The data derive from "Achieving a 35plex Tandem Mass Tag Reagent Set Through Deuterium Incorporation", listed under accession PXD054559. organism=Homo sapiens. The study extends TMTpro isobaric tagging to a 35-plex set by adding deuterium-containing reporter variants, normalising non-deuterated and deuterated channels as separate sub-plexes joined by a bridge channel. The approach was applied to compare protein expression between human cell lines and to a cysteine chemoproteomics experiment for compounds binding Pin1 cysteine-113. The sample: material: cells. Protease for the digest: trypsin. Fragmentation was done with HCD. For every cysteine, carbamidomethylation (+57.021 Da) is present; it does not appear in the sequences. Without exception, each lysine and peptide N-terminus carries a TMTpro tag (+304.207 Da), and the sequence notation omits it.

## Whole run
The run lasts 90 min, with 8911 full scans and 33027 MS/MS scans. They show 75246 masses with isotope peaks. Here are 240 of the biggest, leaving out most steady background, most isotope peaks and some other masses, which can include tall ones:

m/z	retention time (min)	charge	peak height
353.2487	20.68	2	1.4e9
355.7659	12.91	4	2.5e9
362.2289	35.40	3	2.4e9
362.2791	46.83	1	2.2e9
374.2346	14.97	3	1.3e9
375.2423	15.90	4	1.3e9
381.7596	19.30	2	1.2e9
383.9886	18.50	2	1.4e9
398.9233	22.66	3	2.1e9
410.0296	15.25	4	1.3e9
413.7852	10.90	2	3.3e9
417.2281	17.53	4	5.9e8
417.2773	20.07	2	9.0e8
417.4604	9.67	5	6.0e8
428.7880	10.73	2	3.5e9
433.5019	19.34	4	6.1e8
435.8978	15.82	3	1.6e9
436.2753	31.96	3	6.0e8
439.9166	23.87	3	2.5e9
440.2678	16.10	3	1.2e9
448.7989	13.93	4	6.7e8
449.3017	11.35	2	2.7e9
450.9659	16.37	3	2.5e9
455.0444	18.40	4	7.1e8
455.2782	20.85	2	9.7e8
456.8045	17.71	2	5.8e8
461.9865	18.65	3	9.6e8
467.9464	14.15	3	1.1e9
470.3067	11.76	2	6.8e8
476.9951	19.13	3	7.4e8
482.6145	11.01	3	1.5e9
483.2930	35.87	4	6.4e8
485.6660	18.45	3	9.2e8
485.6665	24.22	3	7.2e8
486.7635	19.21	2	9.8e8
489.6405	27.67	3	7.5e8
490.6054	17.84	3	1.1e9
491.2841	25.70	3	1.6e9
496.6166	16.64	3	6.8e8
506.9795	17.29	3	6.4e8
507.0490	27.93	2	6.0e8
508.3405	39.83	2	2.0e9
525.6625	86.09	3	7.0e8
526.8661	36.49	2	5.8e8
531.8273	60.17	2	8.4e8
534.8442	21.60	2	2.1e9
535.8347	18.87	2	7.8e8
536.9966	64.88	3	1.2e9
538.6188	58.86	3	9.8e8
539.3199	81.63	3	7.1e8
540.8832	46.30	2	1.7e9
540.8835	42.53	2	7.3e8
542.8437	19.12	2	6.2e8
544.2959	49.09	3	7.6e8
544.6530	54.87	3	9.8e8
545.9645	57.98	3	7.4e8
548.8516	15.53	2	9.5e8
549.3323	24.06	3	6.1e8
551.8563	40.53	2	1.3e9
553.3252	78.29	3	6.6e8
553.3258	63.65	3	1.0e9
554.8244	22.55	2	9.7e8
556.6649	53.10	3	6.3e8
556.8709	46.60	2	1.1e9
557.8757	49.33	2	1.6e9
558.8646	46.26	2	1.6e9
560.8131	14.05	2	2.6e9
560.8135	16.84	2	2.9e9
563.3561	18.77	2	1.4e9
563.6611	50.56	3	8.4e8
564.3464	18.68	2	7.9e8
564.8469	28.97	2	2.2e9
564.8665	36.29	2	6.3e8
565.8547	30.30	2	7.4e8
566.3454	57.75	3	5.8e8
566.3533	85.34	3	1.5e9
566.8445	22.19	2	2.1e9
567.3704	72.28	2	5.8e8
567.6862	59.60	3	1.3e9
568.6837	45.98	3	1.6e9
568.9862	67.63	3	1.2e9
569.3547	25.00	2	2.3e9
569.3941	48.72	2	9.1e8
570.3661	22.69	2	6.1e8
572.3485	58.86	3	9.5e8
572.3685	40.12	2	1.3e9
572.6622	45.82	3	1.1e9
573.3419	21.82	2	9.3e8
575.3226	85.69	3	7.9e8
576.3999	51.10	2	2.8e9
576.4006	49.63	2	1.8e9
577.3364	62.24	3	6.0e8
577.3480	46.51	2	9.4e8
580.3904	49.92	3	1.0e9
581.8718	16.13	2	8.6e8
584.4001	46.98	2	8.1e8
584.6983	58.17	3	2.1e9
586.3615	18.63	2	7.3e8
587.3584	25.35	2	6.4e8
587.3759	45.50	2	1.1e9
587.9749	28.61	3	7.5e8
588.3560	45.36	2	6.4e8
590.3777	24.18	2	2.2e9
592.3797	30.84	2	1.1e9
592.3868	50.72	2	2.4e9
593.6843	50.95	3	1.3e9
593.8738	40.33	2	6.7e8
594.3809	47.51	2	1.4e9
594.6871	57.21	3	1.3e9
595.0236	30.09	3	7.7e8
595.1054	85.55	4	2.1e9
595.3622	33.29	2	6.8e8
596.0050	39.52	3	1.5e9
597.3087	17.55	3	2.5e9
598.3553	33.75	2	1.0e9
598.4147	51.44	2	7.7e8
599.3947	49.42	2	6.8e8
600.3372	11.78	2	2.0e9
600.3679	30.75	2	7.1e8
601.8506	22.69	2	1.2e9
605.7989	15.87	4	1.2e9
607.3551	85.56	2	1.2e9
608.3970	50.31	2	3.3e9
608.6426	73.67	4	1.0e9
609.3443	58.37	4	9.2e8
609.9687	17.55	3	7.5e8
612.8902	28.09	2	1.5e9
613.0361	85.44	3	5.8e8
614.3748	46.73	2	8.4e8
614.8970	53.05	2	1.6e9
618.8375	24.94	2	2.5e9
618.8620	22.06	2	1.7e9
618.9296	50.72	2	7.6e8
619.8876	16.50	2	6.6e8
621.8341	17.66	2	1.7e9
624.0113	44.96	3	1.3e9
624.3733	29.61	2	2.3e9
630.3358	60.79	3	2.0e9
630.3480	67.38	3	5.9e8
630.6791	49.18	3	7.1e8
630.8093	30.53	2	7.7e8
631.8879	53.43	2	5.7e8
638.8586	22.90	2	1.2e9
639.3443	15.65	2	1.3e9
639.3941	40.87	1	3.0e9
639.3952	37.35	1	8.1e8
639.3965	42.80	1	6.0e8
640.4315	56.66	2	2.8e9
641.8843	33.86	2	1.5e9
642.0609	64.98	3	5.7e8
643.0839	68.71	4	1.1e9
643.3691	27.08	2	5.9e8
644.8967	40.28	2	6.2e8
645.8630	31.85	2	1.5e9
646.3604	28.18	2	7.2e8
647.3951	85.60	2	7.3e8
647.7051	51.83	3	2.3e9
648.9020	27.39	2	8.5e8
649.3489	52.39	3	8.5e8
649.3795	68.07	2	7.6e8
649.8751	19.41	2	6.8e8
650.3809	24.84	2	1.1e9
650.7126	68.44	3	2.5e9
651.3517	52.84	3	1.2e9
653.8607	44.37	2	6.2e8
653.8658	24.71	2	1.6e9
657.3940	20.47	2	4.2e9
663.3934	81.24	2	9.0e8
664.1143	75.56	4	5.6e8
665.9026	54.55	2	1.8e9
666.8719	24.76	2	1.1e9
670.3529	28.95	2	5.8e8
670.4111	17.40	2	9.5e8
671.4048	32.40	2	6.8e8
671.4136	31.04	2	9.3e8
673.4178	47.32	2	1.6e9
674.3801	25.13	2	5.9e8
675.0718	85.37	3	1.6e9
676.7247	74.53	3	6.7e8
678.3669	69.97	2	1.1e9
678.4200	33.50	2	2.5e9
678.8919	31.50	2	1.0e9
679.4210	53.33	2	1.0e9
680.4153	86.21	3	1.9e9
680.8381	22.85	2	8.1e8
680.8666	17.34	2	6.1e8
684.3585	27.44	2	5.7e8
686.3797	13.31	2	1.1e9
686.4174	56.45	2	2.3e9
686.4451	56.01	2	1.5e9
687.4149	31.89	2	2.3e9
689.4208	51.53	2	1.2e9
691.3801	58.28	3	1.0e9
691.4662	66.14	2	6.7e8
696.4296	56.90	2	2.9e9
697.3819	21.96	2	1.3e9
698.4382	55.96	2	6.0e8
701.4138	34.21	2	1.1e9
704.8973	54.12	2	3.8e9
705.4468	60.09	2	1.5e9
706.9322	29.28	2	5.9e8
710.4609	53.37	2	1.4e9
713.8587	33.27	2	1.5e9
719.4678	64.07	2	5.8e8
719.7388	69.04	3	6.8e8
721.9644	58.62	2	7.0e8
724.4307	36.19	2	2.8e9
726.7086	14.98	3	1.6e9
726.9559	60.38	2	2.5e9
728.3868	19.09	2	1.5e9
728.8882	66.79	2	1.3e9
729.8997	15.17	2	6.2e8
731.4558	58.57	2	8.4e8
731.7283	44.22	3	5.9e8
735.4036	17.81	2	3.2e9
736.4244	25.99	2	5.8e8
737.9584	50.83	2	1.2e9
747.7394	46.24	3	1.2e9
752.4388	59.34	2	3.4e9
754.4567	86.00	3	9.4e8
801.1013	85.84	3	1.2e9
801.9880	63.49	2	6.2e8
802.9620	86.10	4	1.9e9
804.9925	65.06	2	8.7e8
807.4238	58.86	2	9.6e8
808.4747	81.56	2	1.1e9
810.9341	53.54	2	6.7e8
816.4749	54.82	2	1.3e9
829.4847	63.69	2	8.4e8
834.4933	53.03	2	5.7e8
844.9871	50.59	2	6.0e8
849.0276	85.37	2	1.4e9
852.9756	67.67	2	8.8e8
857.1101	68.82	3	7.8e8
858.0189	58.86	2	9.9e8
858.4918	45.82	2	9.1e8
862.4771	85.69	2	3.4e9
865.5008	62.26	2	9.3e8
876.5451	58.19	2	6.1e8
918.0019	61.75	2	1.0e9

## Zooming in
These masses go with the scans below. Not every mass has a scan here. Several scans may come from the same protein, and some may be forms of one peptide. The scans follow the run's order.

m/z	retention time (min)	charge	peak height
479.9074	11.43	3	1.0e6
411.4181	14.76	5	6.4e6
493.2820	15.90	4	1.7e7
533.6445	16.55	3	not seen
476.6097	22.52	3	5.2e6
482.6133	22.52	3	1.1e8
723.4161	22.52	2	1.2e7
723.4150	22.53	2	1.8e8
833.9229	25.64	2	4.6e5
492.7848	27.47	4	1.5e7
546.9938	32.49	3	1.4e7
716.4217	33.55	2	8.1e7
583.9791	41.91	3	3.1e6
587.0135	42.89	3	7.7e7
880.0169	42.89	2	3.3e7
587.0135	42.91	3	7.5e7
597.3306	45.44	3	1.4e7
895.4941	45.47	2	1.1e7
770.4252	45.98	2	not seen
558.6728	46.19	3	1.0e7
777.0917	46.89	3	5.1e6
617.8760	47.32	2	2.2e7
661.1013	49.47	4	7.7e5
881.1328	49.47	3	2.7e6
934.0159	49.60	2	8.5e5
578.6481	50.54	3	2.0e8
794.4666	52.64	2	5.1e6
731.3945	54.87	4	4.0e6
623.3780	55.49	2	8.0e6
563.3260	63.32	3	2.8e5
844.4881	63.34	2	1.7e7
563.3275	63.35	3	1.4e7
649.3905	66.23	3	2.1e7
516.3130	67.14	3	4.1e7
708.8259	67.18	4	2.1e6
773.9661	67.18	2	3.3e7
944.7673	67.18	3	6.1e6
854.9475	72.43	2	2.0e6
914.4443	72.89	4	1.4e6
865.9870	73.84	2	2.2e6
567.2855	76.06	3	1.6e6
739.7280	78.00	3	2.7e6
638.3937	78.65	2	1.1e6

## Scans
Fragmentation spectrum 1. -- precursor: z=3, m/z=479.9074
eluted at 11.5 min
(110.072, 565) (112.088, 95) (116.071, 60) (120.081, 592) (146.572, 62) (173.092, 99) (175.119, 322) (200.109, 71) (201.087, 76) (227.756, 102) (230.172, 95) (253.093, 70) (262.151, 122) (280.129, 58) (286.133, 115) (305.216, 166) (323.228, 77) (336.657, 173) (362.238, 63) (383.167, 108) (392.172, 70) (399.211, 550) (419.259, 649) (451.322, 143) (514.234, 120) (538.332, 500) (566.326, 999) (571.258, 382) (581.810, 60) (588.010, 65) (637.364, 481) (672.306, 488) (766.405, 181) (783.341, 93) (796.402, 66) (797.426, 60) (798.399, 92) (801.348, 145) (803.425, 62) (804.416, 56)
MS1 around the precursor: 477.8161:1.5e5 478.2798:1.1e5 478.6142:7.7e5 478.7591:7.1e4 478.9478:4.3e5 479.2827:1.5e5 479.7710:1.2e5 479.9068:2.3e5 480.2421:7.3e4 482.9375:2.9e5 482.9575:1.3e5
Match: GGFAETGDHSR
Posterior probability: 99%
Protein: G patch domain-containing protein 2 (GPATCH2, Q9NW75)
Peaks accounted for: 566.33: b3 | 419.26: b2 | 120.08: imm F | 110.07: imm H | 399.21: y3 | 538.33: a3 | 672.31: y6 | 637.36: b4 | 571.26: y5 | 175.12: y1 | 766.41: b5 | 336.66: y6²⁺ | 305.22: whole tag | 801.35: y7 | 262.15: y2 | 514.23: y4 | 286.13: y5²⁺ | 173.09: int AE-CO | 112.09: imm R-NH3 | 783.34: y7-H2O | 201.09: int AE | 200.11: y3²⁺ | 253.09: int DH | 392.17: y7-H2O²⁺ | 362.24: b1

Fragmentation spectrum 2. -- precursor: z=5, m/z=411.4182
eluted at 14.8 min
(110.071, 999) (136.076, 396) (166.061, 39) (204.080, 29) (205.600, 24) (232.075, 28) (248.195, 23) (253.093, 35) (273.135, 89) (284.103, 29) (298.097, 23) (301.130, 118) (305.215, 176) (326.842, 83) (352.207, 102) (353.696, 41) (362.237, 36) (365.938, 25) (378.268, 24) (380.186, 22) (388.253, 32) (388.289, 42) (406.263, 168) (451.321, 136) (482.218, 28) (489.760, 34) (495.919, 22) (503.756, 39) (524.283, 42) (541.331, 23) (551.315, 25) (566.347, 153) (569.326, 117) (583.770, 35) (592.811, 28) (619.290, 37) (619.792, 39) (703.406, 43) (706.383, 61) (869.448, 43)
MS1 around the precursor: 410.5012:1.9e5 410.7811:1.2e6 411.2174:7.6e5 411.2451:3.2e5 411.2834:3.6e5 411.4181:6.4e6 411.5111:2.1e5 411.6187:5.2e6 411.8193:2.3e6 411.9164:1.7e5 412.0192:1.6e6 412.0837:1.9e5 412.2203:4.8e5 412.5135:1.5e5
Match: TYHYHCALHDK
Posterior probability: 99%
Protein: PHD finger protein 6 (PHF6, Q8IWS0)
Peaks accounted for: 110.07: imm H | 136.08: imm Y | 305.22: whole tag | 406.26: b1 | 566.35: y2 | 451.32: y1 | 301.13: int YH | 569.33: b2 | 352.21: y3²⁺ | 273.14: int YH-CO | 706.38: b3 | 703.41: y3 | 869.45: b4 | 524.28: y6²⁺ | 353.70: b3²⁺ | 503.76: b5²⁺ | 619.79: b7²⁺ 13C | 619.29: b7²⁺ | 253.09: int HD | 583.77: b6²⁺ | 204.08: int CA-CO | 482.22: int HCAL | 232.08: int CA | 592.81: y7²⁺ | 551.32: b2-H2O | 378.27: a1 | 298.10: int HC | 541.33: a2

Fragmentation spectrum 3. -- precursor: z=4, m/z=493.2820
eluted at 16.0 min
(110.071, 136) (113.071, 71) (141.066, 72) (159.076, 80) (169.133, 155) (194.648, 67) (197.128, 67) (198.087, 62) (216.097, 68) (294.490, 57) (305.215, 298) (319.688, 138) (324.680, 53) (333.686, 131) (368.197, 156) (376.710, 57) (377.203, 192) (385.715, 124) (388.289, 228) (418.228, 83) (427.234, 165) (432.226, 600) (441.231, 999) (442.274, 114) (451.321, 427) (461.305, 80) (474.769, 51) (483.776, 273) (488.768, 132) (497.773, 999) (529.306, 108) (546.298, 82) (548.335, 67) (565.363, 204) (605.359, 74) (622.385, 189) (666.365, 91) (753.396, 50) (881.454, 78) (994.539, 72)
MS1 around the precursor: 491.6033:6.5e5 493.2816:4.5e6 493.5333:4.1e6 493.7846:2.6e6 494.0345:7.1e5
Match: HSHSQLPVGTGNK
Posterior probability: 99%
Protein: Cyclin-T1 (CCNT1, O60563)
Peaks accounted for: 497.77: b6²⁺ | 441.23: b5²⁺ | 432.23: b5-H2O²⁺ | 451.32: y1 | 305.22: whole tag | 565.36: y2 | 377.20: b4²⁺ | 622.39: y3 | 368.20: b4-H2O²⁺ | 169.13: int PV-CO | 110.07: imm H | 488.77: b6-H2O²⁺ | 333.69: b3²⁺ | 442.27: b1 | 529.31: b2 | 666.37: b3 | 546.30: b7²⁺ | 159.08: int GT | 881.45: b5 | 605.36: y3-NH3 | 994.54: b6 | 141.07: int GT-H2O | 216.10: int SQ | 548.34: y2-NH3 | 197.13: int PV | 198.09: int SQ-H2O | 294.49: b5³⁺ | 324.68: b3-H2O²⁺ | 753.40: b4

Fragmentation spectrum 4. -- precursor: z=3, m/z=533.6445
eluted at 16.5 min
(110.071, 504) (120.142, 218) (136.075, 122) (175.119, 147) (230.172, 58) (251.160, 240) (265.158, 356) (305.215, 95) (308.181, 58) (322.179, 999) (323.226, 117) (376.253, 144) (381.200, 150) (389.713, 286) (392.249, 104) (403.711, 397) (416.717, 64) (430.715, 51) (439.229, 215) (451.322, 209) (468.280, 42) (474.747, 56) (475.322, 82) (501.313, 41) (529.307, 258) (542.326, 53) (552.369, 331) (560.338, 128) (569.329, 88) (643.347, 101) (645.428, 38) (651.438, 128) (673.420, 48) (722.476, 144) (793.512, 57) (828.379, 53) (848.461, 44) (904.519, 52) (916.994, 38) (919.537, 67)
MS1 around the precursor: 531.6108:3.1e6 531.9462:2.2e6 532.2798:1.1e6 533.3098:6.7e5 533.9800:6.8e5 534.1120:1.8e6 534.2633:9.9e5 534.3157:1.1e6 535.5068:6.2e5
Match: SHNYAAVTK
Posterior probability: 99%
Protein: BRCA2-interacting transcriptional repressor EMSY (EMSY, Q7Z589)
Peaks accounted for: 322.18: b3²⁺ | 110.07: imm H | 403.71: b4²⁺ | 265.16: b2²⁺ | 552.37: y2 | 529.31: b2 | 439.23: b5²⁺ | 451.32: y1 | 722.48: y4 | 651.44: y3 | 136.08: imm Y | 392.25: b1 | 643.35: b3 | 305.22: whole tag | 793.51: y5 | 474.75: b6²⁺ | 430.72: b5-NH3²⁺ | 501.31: a2

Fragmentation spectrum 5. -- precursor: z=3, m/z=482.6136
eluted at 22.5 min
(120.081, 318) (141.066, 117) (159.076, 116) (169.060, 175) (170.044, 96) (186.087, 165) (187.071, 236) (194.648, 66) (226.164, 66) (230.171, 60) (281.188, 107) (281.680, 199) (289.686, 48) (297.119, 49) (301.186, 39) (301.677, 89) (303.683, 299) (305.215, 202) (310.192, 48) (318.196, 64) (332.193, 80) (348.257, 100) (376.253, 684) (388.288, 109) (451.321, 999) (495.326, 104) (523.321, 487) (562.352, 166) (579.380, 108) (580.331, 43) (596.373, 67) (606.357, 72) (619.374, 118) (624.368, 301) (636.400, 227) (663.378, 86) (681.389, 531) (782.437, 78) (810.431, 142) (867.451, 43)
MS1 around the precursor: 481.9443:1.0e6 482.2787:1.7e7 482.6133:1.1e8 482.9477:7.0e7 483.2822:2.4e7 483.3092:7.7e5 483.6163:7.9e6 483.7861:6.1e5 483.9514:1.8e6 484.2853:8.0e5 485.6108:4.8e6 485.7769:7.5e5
Match: AFTGEGQK
Posterior probability: 99%
Protein: NSFL1 cofactor p47 (NSFL1C, Q9UNZ2)
Peaks accounted for: 451.32: y1 | 376.25: b1 | 681.39: b4 | 523.32: b2 | 120.08: imm F | 624.37: b3 | 187.07: int GE | 636.40: y3 | 305.22: whole tag | 281.68: y2-NH3²⁺ | 169.06: int GE-H2O | 562.35: y2-NH3 | 186.09: int GQ | 810.43: b5 | 619.37: y3-NH3 | 141.07: int TG-H2O | 159.08: int TG | 579.38: y2 | 495.33: a2 | 348.26: a1 | 663.38: b4-H2O | 782.44: a5 | 606.36: b3-H2O | 596.37: a3 | 226.16: y1²⁺ | 310.19: y3-NH3²⁺ | 867.45: b6

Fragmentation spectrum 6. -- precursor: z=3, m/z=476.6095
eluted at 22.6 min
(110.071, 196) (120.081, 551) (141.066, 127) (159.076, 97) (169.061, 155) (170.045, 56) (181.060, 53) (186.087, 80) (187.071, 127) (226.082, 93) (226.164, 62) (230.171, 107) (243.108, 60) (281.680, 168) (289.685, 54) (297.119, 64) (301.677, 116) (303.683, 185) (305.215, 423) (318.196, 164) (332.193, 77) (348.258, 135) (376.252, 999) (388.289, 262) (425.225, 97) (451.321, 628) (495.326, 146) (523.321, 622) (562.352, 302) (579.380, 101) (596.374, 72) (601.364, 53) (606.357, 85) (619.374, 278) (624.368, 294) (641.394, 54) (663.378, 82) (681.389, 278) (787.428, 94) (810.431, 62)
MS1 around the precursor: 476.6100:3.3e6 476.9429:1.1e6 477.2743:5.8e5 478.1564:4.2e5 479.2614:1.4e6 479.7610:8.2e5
Match: unassigned

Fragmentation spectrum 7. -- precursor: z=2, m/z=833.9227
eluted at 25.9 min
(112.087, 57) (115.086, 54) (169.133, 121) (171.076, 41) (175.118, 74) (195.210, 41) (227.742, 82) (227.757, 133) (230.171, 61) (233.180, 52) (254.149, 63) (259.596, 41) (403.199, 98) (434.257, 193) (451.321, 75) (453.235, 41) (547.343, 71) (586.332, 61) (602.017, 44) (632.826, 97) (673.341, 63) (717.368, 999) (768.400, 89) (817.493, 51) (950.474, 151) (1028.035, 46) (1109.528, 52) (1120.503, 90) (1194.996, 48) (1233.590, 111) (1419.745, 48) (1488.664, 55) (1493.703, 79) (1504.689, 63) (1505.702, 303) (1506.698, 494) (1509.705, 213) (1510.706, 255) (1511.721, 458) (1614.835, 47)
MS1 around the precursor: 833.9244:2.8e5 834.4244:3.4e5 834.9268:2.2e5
Match: unknown

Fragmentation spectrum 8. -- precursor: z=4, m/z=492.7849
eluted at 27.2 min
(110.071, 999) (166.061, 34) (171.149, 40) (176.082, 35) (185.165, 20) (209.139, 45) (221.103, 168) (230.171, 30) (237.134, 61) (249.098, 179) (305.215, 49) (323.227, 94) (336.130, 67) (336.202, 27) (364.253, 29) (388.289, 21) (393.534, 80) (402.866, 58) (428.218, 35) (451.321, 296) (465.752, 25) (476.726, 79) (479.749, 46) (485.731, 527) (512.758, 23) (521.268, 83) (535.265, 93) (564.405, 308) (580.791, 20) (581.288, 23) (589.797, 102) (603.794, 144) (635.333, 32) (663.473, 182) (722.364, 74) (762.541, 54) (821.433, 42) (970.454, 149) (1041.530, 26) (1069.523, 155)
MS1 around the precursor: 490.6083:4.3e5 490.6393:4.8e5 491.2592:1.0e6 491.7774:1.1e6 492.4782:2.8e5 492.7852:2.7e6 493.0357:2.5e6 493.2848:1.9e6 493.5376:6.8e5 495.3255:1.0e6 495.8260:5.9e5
Match: Q(-nh3)HSSQDVHVVLK
Posterior probability: 35%
Other possibilities: QHSSQ(-nh3)DVHVVLK - 35%; something else - 30%
The doubt is over which residue is modified.
Protein: NSFL1 cofactor p47 (NSFL1C, Q9UNZ2), if the peptide is right
Peaks accounted for, assuming the first: 110.07: imm H | 485.73: b6²⁺ | 564.41: y2 | 451.32: y1 | 663.47: y3 | 1069.52: b7 | 970.45: b6 | 603.79: b8²⁺ | 535.27: b7²⁺ | 476.73: b6-H2O²⁺ | 237.13: int VH | 402.87: b8³⁺ | 762.54: y4 | 305.22: whole tag | 209.14: int VH-CO | 428.22: b5²⁺ | 336.20: int VHV | 1041.53: a7

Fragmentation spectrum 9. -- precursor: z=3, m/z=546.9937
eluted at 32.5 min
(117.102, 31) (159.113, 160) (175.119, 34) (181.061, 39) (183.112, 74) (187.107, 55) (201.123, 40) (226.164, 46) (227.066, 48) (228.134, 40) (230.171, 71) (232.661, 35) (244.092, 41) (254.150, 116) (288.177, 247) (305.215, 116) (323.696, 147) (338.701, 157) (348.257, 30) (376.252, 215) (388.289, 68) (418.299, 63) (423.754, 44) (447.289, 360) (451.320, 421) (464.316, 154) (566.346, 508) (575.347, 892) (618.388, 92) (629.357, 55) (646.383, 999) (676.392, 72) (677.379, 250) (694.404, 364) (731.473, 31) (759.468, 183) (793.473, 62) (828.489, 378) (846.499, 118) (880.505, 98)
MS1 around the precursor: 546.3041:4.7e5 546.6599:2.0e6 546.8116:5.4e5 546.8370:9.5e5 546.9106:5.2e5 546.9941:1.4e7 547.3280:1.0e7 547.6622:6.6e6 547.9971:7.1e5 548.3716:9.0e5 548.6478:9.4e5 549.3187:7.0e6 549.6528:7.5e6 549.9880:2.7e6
Match: AAQALSVQDK
Posterior probability: 99%
Protein: Reduced folate transporter (SLC19A1, P41440)
Peaks accounted for: 646.38: b4 | 575.35: b3 | 566.35: y2 | 451.32: y1 | 828.49: b6-H2O | 694.40: y3 | 447.29: b2 | 677.38: y3-NH3 | 376.25: b1 | 759.47: b5 | 159.11: int SV-CO | 338.70: y3-H2O²⁺ | 846.50: b6 | 305.22: whole tag | 880.51: y5 | 618.39: a4 | 183.11: int LS-H2O | 676.39: y3-H2O | 793.47: y4 | 187.11: int SV | 629.36: b4-NH3 | 226.16: y1²⁺ | 244.09: int QD | 201.12: int LS | 228.13: int VQ | 731.47: a5 | 348.26: a1

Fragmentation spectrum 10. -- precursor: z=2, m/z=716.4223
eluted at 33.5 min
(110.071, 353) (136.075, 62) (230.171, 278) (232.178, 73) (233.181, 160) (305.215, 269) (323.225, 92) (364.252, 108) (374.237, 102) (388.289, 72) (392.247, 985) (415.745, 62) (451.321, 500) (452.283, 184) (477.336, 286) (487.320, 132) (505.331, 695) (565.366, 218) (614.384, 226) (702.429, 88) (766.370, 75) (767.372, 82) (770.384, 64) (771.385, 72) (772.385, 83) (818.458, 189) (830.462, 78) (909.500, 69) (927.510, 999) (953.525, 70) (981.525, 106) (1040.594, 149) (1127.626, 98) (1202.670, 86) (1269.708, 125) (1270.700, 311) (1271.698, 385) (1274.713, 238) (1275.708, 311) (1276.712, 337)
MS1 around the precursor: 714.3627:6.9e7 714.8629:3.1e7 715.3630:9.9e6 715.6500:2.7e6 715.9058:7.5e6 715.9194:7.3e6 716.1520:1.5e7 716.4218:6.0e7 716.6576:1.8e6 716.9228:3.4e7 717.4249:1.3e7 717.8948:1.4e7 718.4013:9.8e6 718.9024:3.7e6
Match: SLPDTYK
Posterior probability: 95%
Protein: Set1/Ash2 histone methyltransferase complex subunit ASH2 (ASH2L, Q9UBL3)
Peaks accounted for: 927.51: y5 | 392.25: b1 | 505.33: b2 | 451.32: y1 | 477.34: a2 | 305.22: whole tag | 614.38: y2 | 818.46: b5 | 1040.59: y6 | 487.32: b2-H2O | 364.25: a1 | 981.53: b6 | 830.46: y4 | 953.53: a6 | 909.50: y5-H2O | 136.08: imm Y

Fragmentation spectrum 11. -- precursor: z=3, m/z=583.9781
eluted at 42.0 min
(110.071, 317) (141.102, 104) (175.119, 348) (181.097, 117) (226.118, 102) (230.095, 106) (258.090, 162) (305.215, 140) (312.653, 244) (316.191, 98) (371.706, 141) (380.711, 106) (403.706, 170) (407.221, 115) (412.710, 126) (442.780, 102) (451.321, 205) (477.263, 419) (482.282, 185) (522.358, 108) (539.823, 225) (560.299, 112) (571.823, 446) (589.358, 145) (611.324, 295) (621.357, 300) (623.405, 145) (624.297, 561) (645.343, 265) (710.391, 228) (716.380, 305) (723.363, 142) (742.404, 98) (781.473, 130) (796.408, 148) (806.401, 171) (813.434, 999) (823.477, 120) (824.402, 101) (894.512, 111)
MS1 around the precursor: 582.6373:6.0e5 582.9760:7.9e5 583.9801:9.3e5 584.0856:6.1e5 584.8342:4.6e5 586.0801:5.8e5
Match: GDM(ox)VTLPAGIYHR
Posterior probability: 99%
Protein: Acireductone dioxygenase (ADI1, Q9BV57)
Peaks accounted for: 813.43: y7 | 624.30: b3 | 477.26: b2 | 175.12: y1 | 110.07: imm H | 716.38: y6 | 645.34: y5 | 806.40: b5-H2O | 796.41: y7-NH3 | 723.36: b4 | 305.22: whole tag | 407.22: y7²⁺ | 560.30: b3-CH4SO | 226.12: int PAG | 824.40: b5

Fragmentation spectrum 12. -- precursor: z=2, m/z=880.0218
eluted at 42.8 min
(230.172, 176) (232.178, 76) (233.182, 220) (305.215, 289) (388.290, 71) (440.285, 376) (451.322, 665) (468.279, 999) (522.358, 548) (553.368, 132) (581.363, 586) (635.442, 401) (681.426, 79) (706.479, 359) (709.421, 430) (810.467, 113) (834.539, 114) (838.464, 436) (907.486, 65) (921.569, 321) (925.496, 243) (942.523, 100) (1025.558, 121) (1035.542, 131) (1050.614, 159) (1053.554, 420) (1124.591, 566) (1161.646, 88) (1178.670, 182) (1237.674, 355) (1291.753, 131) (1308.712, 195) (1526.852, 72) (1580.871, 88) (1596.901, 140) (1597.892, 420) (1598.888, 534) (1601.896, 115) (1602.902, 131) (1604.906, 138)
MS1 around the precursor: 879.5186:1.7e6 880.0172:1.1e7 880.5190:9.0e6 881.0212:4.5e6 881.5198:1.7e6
Match: YIQESQALAK
Posterior probability: 90%
Protein: Alpha-fetoprotein (AFP, P02771)
Peaks accounted for: 468.28: b1 | 451.32: y1 | 581.36: b2 | 1124.59: b7 | 522.36: y2 | 838.46: b4 | 709.42: b3 | 1053.55: b6 | 635.44: y3 | 440.29: a1 | 706.48: y4 | 1237.67: b8 | 921.57: y6 | 305.22: whole tag | 925.50: b5 | 1308.71: b9 | 1178.67: y8 | 1050.61: y7 | 553.37: a2 | 1035.54: b6-H2O | 1291.75: y9 | 1025.56: a6 | 834.54: y5 | 810.47: a4 | 1161.65: y8-NH3 | 681.43: a3 | 907.49: b5-H2O

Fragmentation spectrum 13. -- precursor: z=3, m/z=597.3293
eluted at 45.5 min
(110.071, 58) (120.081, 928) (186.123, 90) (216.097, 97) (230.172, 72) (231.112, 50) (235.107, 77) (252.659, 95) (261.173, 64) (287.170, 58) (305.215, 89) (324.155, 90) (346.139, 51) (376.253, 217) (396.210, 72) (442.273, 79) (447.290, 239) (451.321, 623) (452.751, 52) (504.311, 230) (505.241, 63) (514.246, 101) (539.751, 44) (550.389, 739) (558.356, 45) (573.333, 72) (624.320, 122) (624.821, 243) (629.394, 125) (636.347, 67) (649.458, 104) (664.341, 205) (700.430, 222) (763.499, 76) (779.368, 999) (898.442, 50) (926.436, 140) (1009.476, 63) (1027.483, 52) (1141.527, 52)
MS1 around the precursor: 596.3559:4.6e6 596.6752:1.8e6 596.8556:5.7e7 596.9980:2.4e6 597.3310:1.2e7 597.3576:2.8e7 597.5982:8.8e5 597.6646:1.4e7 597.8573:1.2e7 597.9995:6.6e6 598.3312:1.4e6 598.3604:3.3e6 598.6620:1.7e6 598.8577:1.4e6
Match: AAGCDFTNVVK
Posterior probability: 99%
Protein: 2-iminobutanoate/2-iminopropanoate deaminase (RIDA, P52758)
Peaks accounted for: 779.37: b5 | 120.08: imm F | 550.39: y2 | 451.32: y1 | 447.29: b2 | 504.31: b3 | 376.25: b1 | 664.34: b4 | 926.44: b6 | 649.46: y3 | 216.10: int TN | 305.22: whole tag | 763.50: y4 | 636.35: a4 | 1009.48: b7-H2O | 1141.53: b8 | 1027.48: b7 | 898.44: a6

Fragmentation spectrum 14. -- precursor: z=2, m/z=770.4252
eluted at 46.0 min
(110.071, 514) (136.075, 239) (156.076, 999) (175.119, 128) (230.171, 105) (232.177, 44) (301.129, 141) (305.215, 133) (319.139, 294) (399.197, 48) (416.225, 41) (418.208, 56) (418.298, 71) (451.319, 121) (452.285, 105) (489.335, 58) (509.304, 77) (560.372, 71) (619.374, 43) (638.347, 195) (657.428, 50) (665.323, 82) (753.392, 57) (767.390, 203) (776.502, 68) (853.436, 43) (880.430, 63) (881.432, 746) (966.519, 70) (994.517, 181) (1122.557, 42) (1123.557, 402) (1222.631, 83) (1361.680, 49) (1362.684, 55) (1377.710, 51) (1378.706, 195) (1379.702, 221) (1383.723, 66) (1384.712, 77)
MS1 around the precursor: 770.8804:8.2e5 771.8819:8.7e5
Match: QSISFSGLPSGR
Posterior probability: 60%
Other possibilities: something else - 40%
Protein: mRNA decay activator protein ZFP36 (ZFP36, P26651), if the peptide is right
Peaks accounted for: 994.52: b7-NH3 | 305.22: whole tag | 175.12: y1 | 399.20: y4-NH3 | 416.23: y4

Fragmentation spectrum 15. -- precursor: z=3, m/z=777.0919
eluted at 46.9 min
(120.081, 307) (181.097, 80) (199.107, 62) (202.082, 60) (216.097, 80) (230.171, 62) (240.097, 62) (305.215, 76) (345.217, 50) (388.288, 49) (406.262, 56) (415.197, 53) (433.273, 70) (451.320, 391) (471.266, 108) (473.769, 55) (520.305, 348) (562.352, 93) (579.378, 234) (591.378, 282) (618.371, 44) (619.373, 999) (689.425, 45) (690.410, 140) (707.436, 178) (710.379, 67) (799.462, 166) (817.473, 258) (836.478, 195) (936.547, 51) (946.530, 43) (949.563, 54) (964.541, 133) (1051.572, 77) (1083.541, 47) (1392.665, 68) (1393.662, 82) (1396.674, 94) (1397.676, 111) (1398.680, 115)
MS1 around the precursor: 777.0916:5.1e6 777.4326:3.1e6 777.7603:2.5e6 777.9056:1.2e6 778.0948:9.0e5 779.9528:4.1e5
Match: TNVPTFSQSNLEQQK
Posterior probability: 99%
Protein: S100P-binding protein (S100PBP, Q96BU1)
Peaks accounted for: 619.37: b3 | 451.32: y1 | 520.31: b2 | 120.08: imm F | 591.38: a3 | 817.47: b5 | 579.38: y2 | 836.48: y4 | 707.44: y3 | 799.46: b5-H2O | 690.41: y3-NH3 | 964.54: b6 | 562.35: y2-NH3 | 216.10: int SQ | 181.10: int PT-H2O | 1051.57: b7 | 305.22: whole tag | 199.11: int PT | 202.08: int SN | 406.26: b1 | 949.56: y5 | 936.55: a6 | 689.43: y3-H2O | 946.53: b6-H2O

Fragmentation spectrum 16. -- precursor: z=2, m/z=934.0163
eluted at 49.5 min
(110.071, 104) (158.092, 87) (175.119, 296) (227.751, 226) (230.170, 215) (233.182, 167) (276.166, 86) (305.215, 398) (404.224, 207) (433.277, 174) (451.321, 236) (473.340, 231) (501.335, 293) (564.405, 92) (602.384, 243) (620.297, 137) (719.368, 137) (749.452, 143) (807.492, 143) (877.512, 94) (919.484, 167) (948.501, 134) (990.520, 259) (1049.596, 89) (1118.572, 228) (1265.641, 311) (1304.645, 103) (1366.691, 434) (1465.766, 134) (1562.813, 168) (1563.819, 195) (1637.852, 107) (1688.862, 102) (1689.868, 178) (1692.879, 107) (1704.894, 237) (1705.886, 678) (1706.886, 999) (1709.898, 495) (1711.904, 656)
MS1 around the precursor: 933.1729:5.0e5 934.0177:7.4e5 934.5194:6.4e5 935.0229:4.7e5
Match: PVTFQATVVSEQTR
Posterior probability: 99%
Protein: BRCA2-interacting transcriptional repressor EMSY (EMSY, Q7Z589)
Peaks accounted for: 1366.69: y12 | 305.22: whole tag | 1265.64: y11 | 175.12: y1 | 501.34: b2 | 990.52: y9 | 602.38: b3 | 473.34: a2 | 1118.57: y10 | 404.22: y3 | 919.48: y8 | 749.45: b4 | 719.37: y6 | 620.30: y5 | 1465.77: y13 | 877.51: b5 | 1049.60: b7 | 158.09: y1-NH3 | 276.17: y2

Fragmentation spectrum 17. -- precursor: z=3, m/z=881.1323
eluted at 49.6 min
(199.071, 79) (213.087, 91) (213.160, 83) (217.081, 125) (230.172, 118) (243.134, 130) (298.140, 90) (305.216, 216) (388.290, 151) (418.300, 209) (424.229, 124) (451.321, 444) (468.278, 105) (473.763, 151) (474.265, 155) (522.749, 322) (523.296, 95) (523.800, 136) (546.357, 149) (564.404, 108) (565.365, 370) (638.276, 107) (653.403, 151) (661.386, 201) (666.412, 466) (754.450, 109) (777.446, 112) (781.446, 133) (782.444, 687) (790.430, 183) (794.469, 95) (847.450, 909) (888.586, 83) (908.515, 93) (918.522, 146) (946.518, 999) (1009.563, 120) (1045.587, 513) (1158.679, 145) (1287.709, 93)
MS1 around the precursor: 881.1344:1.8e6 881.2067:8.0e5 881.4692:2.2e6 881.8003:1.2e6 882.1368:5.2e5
Match: IQDEGVVLESEETNQTNK
Posterior probability: 99%
Protein: G patch domain-containing protein 2 (GPATCH2, Q9NW75)
Peaks accounted for: 946.52: b6 | 847.45: b5 | 1045.59: b7 | 666.41: y3 | 451.32: y1 | 565.37: y2 | 305.22: whole tag | 418.30: b1 | 661.39: b3 | 790.43: b4 | 546.36: b2 | 918.52: a6 | 1158.68: b8 | 243.13: int LE | 217.08: int ES | 1009.56: y6 | 777.45: y4-NH3 | 794.47: y4 | 908.52: y5 | 1287.71: b9 | 213.16: int VL | 199.07: int ES-H2O

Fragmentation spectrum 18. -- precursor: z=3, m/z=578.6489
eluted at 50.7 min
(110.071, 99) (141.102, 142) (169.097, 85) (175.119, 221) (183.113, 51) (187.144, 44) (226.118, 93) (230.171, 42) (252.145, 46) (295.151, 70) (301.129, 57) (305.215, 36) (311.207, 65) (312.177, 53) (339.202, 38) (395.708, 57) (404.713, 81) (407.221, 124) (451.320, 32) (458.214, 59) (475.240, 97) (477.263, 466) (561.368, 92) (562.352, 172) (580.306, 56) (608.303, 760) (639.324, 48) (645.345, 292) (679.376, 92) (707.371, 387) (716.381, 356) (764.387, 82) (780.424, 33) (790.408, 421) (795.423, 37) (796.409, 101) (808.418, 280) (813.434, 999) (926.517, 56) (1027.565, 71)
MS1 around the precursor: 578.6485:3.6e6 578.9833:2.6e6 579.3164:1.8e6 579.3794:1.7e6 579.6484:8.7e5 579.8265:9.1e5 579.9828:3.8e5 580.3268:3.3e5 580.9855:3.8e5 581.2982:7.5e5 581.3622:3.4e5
Relative to scan 11, the neutral mass is about 15.99 Da lighter. The peaks in common include scan 11's b2, y1, y5, y6, y7 and y7²⁺. Shifted by that mass: that scan's b3 to 608.30, b4 to 707.37, b5 to 808.42.
Match: GDMVTLPAGIYHR
Posterior probability: 99%
Protein: Acireductone dioxygenase (ADI1, Q9BV57)
Peaks accounted for: 813.43: y7 | 608.30: b3 | 477.26: b2 | 790.41: b5-H2O | 707.37: b4 | 716.38: y6 | 645.35: y5 | 808.42: b5 | 175.12: y1 | 141.10: int PA-CO | 407.22: y7²⁺ | 796.41: y7-NH3 | 110.07: imm H | 475.24: y3 | 226.12: int PAG | 679.38: a4 | 169.10: int PA | 1027.57: y9 | 295.15: y2-NH3 | 458.21: y3-NH3 | 301.13: int YH | 926.52: y8 | 580.31: a3 | 312.18: y2 | 639.32: int PAGIYH | 339.20: int LPAG | 305.22: whole tag | 780.42: a5

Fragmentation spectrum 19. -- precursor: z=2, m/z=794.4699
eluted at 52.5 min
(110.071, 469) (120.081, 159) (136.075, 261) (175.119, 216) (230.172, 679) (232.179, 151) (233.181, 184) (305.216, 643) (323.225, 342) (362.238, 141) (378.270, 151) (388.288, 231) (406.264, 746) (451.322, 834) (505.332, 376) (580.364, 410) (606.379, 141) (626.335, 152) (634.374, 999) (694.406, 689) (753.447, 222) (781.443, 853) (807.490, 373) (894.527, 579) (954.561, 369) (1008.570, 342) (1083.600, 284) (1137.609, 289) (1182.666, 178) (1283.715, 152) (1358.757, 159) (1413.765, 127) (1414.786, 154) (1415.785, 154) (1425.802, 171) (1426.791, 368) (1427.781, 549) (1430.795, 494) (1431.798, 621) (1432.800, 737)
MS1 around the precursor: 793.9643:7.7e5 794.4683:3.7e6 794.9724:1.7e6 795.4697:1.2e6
Match: TVEFLNEK
Posterior probability: 99%
Protein: TATA element modulatory factor (TMF1, P82094)
Peaks accounted for: 634.37: b3 | 781.44: b4 | 451.32: y1 | 406.26: b1 | 694.41: y3 | 305.22: whole tag | 894.53: b5 | 580.36: y2 | 505.33: b2 | 807.49: y4 | 954.56: y5 | 1008.57: b6 | 1137.61: b7 | 1083.60: y6 | 753.45: a4 | 1182.67: y7 | 120.08: imm F | 378.27: a1 | 606.38: a3

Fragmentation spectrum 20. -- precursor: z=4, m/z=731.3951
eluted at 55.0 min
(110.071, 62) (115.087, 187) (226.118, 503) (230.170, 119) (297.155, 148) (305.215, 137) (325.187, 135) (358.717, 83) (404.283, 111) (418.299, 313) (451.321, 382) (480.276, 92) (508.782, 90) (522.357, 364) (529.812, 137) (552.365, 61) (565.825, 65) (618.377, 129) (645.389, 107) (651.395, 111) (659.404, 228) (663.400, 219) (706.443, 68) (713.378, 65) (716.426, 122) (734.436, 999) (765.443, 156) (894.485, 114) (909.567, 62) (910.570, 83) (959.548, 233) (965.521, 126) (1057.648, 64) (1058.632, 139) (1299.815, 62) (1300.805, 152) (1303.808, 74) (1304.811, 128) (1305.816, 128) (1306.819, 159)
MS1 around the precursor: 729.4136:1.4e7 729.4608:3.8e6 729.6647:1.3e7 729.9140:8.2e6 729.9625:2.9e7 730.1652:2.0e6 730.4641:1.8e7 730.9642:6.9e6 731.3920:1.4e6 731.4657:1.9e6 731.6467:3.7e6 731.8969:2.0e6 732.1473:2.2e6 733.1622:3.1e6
Match: LGSTAPQVLSTSSPAQQAENEAK
Posterior probability: 99%
Protein: NSFL1 cofactor p47 (NSFL1C, Q9UNZ2)
Peaks accounted for: 734.44: b5 | 226.12: int PQ | 451.32: y1 | 522.36: y2 | 418.30: b1 | 959.55: b7 | 663.40: b4 | 765.44: y4 | 297.16: int APQ | 305.22: whole tag | 325.19: int PQV | 965.52: y6 | 716.43: b5-H2O | 894.49: y5 | 651.40: y3 | 645.39: b4-H2O | 706.44: a5

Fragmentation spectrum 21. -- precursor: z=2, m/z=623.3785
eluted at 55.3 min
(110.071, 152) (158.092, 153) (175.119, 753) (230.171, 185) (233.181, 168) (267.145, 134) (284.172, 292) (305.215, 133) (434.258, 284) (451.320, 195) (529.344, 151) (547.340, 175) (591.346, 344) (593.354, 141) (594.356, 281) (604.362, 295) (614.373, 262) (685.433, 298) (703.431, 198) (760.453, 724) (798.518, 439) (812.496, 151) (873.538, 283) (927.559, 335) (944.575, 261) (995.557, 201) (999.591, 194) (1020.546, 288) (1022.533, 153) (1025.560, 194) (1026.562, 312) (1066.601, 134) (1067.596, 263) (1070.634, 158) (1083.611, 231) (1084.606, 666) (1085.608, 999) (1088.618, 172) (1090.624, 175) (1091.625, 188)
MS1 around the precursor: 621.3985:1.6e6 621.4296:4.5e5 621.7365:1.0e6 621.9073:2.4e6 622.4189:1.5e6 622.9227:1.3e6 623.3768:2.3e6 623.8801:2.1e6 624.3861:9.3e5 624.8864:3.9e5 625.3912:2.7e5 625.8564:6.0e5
Match: none found

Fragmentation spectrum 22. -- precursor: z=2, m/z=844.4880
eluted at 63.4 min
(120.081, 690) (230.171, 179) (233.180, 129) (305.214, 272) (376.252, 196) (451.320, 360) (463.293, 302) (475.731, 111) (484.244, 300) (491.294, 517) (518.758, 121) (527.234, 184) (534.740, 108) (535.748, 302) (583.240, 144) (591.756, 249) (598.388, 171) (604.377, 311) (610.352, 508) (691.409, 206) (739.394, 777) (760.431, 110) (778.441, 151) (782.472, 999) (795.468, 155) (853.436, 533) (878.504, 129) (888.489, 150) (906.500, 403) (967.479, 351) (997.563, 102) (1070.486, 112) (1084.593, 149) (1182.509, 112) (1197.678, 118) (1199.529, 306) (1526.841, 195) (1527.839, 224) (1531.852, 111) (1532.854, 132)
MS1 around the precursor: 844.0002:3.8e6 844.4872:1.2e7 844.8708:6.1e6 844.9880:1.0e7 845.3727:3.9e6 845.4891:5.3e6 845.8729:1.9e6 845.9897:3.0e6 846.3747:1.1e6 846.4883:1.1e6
Match: WLSSQPSFK
Posterior probability: 99%
Protein: Cyclin-T1 (CCNT1, O60563)
Peaks accounted for: 782.47: y4 | 120.08: imm F | 491.29: b1 | 906.50: b5 | 451.32: y1 | 604.38: b2 | 305.21: whole tag | 691.41: b3 | 598.39: y2 | 778.44: b4 | 888.49: b5-H2O | 1084.59: y7 | 878.50: a5 | 1197.68: y8 | 760.43: b4-H2O | 997.56: y6

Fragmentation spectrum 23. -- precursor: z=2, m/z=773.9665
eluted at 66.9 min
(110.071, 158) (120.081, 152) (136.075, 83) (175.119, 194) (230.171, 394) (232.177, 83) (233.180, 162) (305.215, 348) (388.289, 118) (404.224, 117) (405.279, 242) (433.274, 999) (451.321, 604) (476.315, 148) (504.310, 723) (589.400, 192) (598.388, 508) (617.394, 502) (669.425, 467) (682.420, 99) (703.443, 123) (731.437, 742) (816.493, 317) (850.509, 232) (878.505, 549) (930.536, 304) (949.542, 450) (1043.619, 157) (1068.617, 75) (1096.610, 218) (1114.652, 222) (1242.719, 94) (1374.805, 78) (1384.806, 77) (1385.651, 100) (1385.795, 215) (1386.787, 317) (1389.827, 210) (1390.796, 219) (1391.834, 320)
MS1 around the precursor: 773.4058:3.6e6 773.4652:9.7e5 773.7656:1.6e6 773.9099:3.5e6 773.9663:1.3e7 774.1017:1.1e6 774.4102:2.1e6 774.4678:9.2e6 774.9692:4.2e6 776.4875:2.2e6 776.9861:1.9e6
Match: QALNFAFK
Posterior probability: 99%
Protein: ADP/ATP translocase 1 (SLC25A4, P12235) (or a close relative)
Peaks accounted for: 433.27: b1 | 731.44: b4 | 504.31: b2 | 451.32: y1 | 878.51: b5 | 598.39: y2 | 617.39: b3 | 669.43: y3 | 949.54: b6 | 305.22: whole tag | 816.49: y4 | 930.54: y5 | 405.28: a1 | 850.51: a5 | 1114.65: y7 | 1096.61: b7 | 589.40: a3 | 1043.62: y6 | 120.08: imm F | 476.32: a2 | 703.44: a4 | 1068.62: a7

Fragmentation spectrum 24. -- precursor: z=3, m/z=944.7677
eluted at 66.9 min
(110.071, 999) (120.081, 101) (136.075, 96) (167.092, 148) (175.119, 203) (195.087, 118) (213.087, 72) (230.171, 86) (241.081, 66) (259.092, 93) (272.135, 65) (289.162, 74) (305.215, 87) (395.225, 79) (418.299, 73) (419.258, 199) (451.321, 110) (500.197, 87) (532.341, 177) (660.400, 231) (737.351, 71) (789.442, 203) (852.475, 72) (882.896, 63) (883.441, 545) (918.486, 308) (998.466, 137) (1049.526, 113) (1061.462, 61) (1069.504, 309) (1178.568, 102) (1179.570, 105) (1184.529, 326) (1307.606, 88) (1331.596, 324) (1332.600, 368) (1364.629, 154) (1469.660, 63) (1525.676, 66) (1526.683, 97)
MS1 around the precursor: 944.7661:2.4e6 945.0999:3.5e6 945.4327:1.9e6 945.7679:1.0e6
Match: NLQEEMEEGHFDADGNYFLNR
Posterior probability: 99%
Protein: CD2 antigen cytoplasmic tail-binding protein 2 (CD2BP2, O95400)
Peaks accounted for: 110.07: imm H | 883.44: y7 | 1332.60: y11 13C | 1184.53: y10 | 1331.60: y11 | 1069.50: y9 | 918.49: b5 | 660.40: b3 | 789.44: b4 | 175.12: y1 | 419.26: b1 | 532.34: b2 | 1364.63: b9 | 167.09: int GH-CO | 998.47: y8 | 195.09: int GH | 1049.53: b6 | 1179.57: b7 13C | 1178.57: b7 | 120.08: imm F | 1526.68: y13 13C | 136.08: imm Y | 259.09: int EE | 1307.61: b8 | 305.22: whole tag | 289.16: y2 | 1525.68: y13 | 241.08: int EE-H2O | 272.14: y2-NH3

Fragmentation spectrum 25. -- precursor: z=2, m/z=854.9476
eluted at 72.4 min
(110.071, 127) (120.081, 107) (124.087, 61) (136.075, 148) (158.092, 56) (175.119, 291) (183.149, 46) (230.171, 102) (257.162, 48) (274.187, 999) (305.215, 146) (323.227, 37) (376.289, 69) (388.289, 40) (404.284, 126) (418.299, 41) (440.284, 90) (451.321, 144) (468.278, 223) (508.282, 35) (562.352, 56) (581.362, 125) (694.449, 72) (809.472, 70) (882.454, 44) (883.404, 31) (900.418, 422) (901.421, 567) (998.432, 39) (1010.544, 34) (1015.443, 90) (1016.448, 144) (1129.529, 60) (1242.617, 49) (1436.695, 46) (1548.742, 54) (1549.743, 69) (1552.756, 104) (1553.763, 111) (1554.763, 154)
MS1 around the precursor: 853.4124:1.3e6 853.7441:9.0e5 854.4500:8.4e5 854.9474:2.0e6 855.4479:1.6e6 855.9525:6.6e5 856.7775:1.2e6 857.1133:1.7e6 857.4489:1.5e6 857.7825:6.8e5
Match: YILDGSGYFDVR
Posterior probability: 99%
Protein: Acireductone dioxygenase (ADI1, Q9BV57)
Peaks accounted for: 274.19: y2 | 900.42: y8 | 175.12: y1 | 468.28: b1 | 136.08: imm Y | 305.22: whole tag | 581.36: b2 | 120.08: imm F | 440.28: a1 | 1015.44: y9 | 694.45: b3 | 809.47: b4 | 158.09: y1-NH3 | 257.16: y2-NH3 | 998.43: y9-NH3 | 1010.54: b7 | 883.40: y8-NH3

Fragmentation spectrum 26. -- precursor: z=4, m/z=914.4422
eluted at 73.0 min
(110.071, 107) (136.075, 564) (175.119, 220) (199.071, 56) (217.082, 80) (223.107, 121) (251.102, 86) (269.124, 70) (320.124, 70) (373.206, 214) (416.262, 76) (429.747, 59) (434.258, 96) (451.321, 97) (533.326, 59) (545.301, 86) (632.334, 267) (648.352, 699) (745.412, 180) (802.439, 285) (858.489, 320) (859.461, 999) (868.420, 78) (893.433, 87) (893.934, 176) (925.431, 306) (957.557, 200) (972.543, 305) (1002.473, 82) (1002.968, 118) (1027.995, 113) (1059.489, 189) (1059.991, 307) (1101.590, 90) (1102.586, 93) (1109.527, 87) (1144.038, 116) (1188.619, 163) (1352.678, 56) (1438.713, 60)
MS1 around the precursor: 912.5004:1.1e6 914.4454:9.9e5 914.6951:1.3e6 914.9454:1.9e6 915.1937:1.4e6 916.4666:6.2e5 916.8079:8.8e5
Match: EVDPLVYNM(ox)SHEDPGNVSYSEIGGLSEQIR
Posterior probability: 99%
Protein: 26S proteasome regulatory subunit 10B (PSMC6, P62333)
Peaks accounted for: 859.46: y8 | 648.35: b3 | 136.08: imm Y | 858.49: b5 | 1059.99: b16²⁺ 13C | 925.43: b13²⁺ | 972.54: y9 | 802.44: y7 | 632.33: y5 | 175.12: y1 | 957.56: b6 | 1059.49: b16²⁺ | 1188.62: y11 | 223.11: int SY-CO | 1002.97: b15²⁺ 13C | 110.07: imm H | 434.26: b1 | 1102.59: y10 13C | 1101.59: y10 | 251.10: int SY | 545.30: y4 | 1002.47: b15²⁺ | 217.08: int SE | 416.26: y3 | 269.12: int PGN | 1438.71: y13 | 533.33: b2 | 199.07: int SE-H2O

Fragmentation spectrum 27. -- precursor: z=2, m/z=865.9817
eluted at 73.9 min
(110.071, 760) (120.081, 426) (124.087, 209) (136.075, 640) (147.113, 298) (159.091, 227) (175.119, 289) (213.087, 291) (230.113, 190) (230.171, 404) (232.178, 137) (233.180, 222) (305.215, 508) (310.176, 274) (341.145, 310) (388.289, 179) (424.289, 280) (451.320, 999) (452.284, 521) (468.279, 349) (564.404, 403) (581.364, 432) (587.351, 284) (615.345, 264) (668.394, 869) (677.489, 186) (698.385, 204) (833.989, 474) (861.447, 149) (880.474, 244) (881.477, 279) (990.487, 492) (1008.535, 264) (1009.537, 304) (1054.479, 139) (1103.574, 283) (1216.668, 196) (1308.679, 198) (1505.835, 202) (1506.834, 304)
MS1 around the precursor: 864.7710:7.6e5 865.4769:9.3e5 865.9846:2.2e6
Match: FYM(ox)YEILK
Posterior probability: 45%
Other possibilities: FYM(ox)YELLK - 45%
I/L variants: identical fragment masses.
Protein: Casein kinase II subunit alpha (CSNK2A1, P68400) (or a close relative)
Peaks accounted for, assuming the first: 451.32: y1 | 136.08: imm Y | 452.28: b1 | 305.22: whole tag | 990.49: b5-CH4SO | 833.99: parent-CH4SO²⁺ | 120.08: imm F | 564.40: y2 | 587.35: a2 | 1103.57: b6-CH4SO | 424.29: a1 | 615.35: b2 | 698.39: b3-CH4SO | 677.49: y3 | 861.45: b4-CH4SO | 1054.48: b5

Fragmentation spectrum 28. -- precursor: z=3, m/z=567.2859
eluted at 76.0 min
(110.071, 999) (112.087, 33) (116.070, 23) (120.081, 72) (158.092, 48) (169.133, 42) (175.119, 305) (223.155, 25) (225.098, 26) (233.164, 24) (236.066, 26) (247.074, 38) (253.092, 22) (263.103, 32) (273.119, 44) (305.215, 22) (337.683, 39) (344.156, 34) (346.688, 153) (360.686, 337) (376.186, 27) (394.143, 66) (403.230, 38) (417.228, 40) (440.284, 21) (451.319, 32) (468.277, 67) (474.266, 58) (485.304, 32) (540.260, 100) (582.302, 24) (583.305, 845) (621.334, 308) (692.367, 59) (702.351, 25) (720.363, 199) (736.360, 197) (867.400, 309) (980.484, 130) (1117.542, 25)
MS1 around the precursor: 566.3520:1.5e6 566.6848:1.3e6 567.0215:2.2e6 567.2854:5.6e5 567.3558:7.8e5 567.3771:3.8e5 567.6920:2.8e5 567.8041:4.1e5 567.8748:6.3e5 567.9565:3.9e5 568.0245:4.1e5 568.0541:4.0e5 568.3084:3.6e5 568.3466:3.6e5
Match: YDHLMDFLADR
Posterior probability: 99%
Protein: Complement component 1 Q subcomponent-binding protein, mitochondrial (C1QBP, Q07021)
Peaks accounted for: 110.07: imm H | 583.31: b2 | 360.69: b3²⁺ | 867.40: y7 | 621.33: y5 | 175.12: y1 | 720.36: b3 | 736.36: y6 | 980.48: y8 | 540.26: b6²⁺ | 120.08: imm F | 468.28: b1 | 394.14: int MDF | 692.37: a3 | 474.27: y4 | 158.09: y1-NH3 | 273.12: y2-NH3 | 417.23: b4²⁺ | 247.07: int MD | 344.16: y3-NH3 | 112.09: imm R-NH3 | 263.10: int DF | 376.19: int DFL | 225.10: int DH-CO | 702.35: b3-H2O | 1117.54: y9 | 253.09: int DH | 305.22: whole tag | 440.28: a1

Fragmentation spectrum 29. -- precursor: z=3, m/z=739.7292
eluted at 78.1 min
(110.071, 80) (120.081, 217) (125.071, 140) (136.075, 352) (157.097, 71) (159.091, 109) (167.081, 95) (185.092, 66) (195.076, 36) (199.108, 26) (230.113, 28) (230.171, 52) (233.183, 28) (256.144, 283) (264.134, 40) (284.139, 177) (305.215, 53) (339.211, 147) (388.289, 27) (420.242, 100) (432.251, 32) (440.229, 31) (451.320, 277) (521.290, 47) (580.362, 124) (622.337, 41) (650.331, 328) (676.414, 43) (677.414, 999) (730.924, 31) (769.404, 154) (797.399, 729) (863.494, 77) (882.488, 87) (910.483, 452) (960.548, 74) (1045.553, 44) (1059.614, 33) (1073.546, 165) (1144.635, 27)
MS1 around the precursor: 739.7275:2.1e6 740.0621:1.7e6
Match: DTEFIYPSPWPEK
Posterior probability: 99%
Protein: 5'-3' exoribonuclease 1 (XRN1, Q8IZH2)
Peaks accounted for: 677.41: y3 | 797.40: b4 | 910.48: b5 | 136.08: imm Y | 650.33: b3 | 256.14: int PW-CO | 451.32: y1 | 120.08: imm F | 284.14: int PW | 1073.55: b6 | 769.40: a4 | 339.21: y3²⁺ | 580.36: y2 | 159.09: imm W | 420.24: b1 | 167.08: int PS-H2O | 882.49: a5 | 863.49: y4 | 960.55: y5 | 157.10: int PS-CO | 185.09: int PS | 305.22: whole tag | 521.29: b2 | 1045.55: a6 | 622.34: a3 | 432.25: y4²⁺ | 1144.64: y7

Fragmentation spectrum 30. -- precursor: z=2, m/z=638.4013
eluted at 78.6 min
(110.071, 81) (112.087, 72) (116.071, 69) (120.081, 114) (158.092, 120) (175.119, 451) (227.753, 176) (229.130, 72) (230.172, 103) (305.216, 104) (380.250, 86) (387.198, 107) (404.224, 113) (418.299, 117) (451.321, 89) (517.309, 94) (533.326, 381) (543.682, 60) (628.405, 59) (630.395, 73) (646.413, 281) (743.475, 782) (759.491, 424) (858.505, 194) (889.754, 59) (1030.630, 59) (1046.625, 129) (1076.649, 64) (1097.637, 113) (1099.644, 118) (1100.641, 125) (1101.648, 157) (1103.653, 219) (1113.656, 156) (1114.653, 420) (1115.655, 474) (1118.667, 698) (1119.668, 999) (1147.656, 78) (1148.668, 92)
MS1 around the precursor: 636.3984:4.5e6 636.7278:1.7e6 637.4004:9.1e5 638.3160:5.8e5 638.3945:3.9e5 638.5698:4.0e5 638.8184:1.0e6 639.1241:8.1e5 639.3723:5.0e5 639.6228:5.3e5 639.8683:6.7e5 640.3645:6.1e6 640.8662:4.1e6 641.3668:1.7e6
Match: LDILLGTAR
Posterior probability: 99%
Protein: Interleukin-1 receptor-associated kinase 1 (IRAK1, P51617)
Peaks accounted for: 743.48: y7 | 175.12: y1 | 759.49: b4 | 533.33: b2 | 646.41: b3 | 858.51: y8 | 158.09: y1-NH3 | 418.30: b1 | 404.22: y4 | 387.20: y4-NH3 | 305.22: whole tag | 517.31: y5 | 630.40: y6 | 112.09: imm R-NH3 | 229.13: y2-NH3 | 628.41: b3-H2O

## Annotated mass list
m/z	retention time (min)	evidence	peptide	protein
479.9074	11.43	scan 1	GGFAETGDHSR	GPATCH2
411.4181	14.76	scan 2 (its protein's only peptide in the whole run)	TYHYHCALHDK	PHF6 (rests on one peptide)
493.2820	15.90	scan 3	HSHSQLPVGTGNK	CCNT1
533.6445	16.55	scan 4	SHNYAAVTK	EMSY
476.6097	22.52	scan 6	no label	-
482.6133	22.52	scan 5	AFTGEGQK	NSFL1C
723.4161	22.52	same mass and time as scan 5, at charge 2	AFTGEGQK	NSFL1C
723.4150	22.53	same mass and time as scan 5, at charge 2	AFTGEGQK	NSFL1C
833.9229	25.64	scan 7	no label	-
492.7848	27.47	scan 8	Q(-nh3)HSSQDVHVVLK (only a guess)	NSFL1C, if the peptide is right
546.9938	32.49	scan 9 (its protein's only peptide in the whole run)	AAQALSVQDK	SLC19A1 (rests on one peptide)
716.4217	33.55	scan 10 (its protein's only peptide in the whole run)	SLPDTYK	ASH2L (rests on one peptide)
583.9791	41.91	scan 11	GDM(ox)VTLPAGIYHR	ADI1
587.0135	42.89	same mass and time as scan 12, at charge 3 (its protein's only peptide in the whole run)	YIQESQALAK	AFP (rests on one peptide)
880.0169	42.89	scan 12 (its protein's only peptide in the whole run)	YIQESQALAK	AFP (rests on one peptide)
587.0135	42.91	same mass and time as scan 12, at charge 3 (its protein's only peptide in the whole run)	YIQESQALAK	AFP (rests on one peptide)
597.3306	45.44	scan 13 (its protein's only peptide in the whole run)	AAGCDFTNVVK	RIDA (rests on one peptide)
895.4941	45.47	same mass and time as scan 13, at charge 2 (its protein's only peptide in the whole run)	AAGCDFTNVVK	RIDA (rests on one peptide)
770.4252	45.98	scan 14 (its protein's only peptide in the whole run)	QSISFSGLPSGR (uncertain)	ZFP36, if the peptide is right (rests on one peptide)
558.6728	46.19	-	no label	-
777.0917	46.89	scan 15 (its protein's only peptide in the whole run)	TNVPTFSQSNLEQQK	S100PBP (rests on one peptide)
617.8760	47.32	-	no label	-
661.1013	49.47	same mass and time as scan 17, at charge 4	IQDEGVVLESEETNQTNK	GPATCH2
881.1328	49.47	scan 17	IQDEGVVLESEETNQTNK	GPATCH2
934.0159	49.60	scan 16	PVTFQATVVSEQTR	EMSY
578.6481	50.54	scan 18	GDMVTLPAGIYHR	ADI1
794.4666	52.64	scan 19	TVEFLNEK	TMF1
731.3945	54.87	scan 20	LGSTAPQVLSTSSPAQQAENEAK	NSFL1C
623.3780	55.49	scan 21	no label	-
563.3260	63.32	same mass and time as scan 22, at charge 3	WLSSQPSFK	CCNT1
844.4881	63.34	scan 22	WLSSQPSFK	CCNT1
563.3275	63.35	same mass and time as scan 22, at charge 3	WLSSQPSFK	CCNT1
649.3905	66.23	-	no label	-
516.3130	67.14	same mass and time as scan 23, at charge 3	QALNFAFK	SLC25A4 (or a close relative)
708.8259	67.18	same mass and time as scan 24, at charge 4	NLQEEMEEGHFDADGNYFLNR	CD2BP2
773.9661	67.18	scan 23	QALNFAFK	SLC25A4 (or a close relative)
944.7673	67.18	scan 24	NLQEEMEEGHFDADGNYFLNR	CD2BP2
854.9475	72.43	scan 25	YILDGSGYFDVR	ADI1
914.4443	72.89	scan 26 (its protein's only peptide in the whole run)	EVDPLVYNM(ox)SHEDPGNVSYSEIGGLSEQIR	PSMC6 (rests on one peptide)
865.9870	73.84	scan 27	FYM(ox)YEILK (I or L uncertain)	CSNK2A1 (or a close relative)
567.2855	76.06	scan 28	YDHLMDFLADR	C1QBP
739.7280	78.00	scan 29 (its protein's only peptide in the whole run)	DTEFIYPSPWPEK	XRN1 (rests on one peptide)
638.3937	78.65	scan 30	LDILLGTAR	IRAK1

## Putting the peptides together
- Scans 1 and 17: 2 peptides of G patch domain-containing protein 2 (GPATCH2, Q9NW75). These scans cover residues 45-55 and 223-240 of its 528 residues.
- Scans 3 and 22: 2 peptides of Cyclin-T1 (CCNT1, O60563). These scans cover residues 334-342 and 528-540 of its 726 residues.
- Scans 4 and 16: 2 peptides of BRCA2-interacting transcriptional repressor EMSY (EMSY, Q7Z589). These scans cover residues 297-305 and 672-685 of its 1322 residues.
- Scans 5 and 20: 2 peptides of NSFL1 cofactor p47 (NSFL1C, Q9UNZ2). These scans cover residues 252-282 of its 370 residues. Scan 8 may belong here too.
- Scans 11, 18 and 25: 2 peptides of Acireductone dioxygenase (ADI1, Q9BV57). These scans cover residues 97-108 and 122-134 of its 179 residues.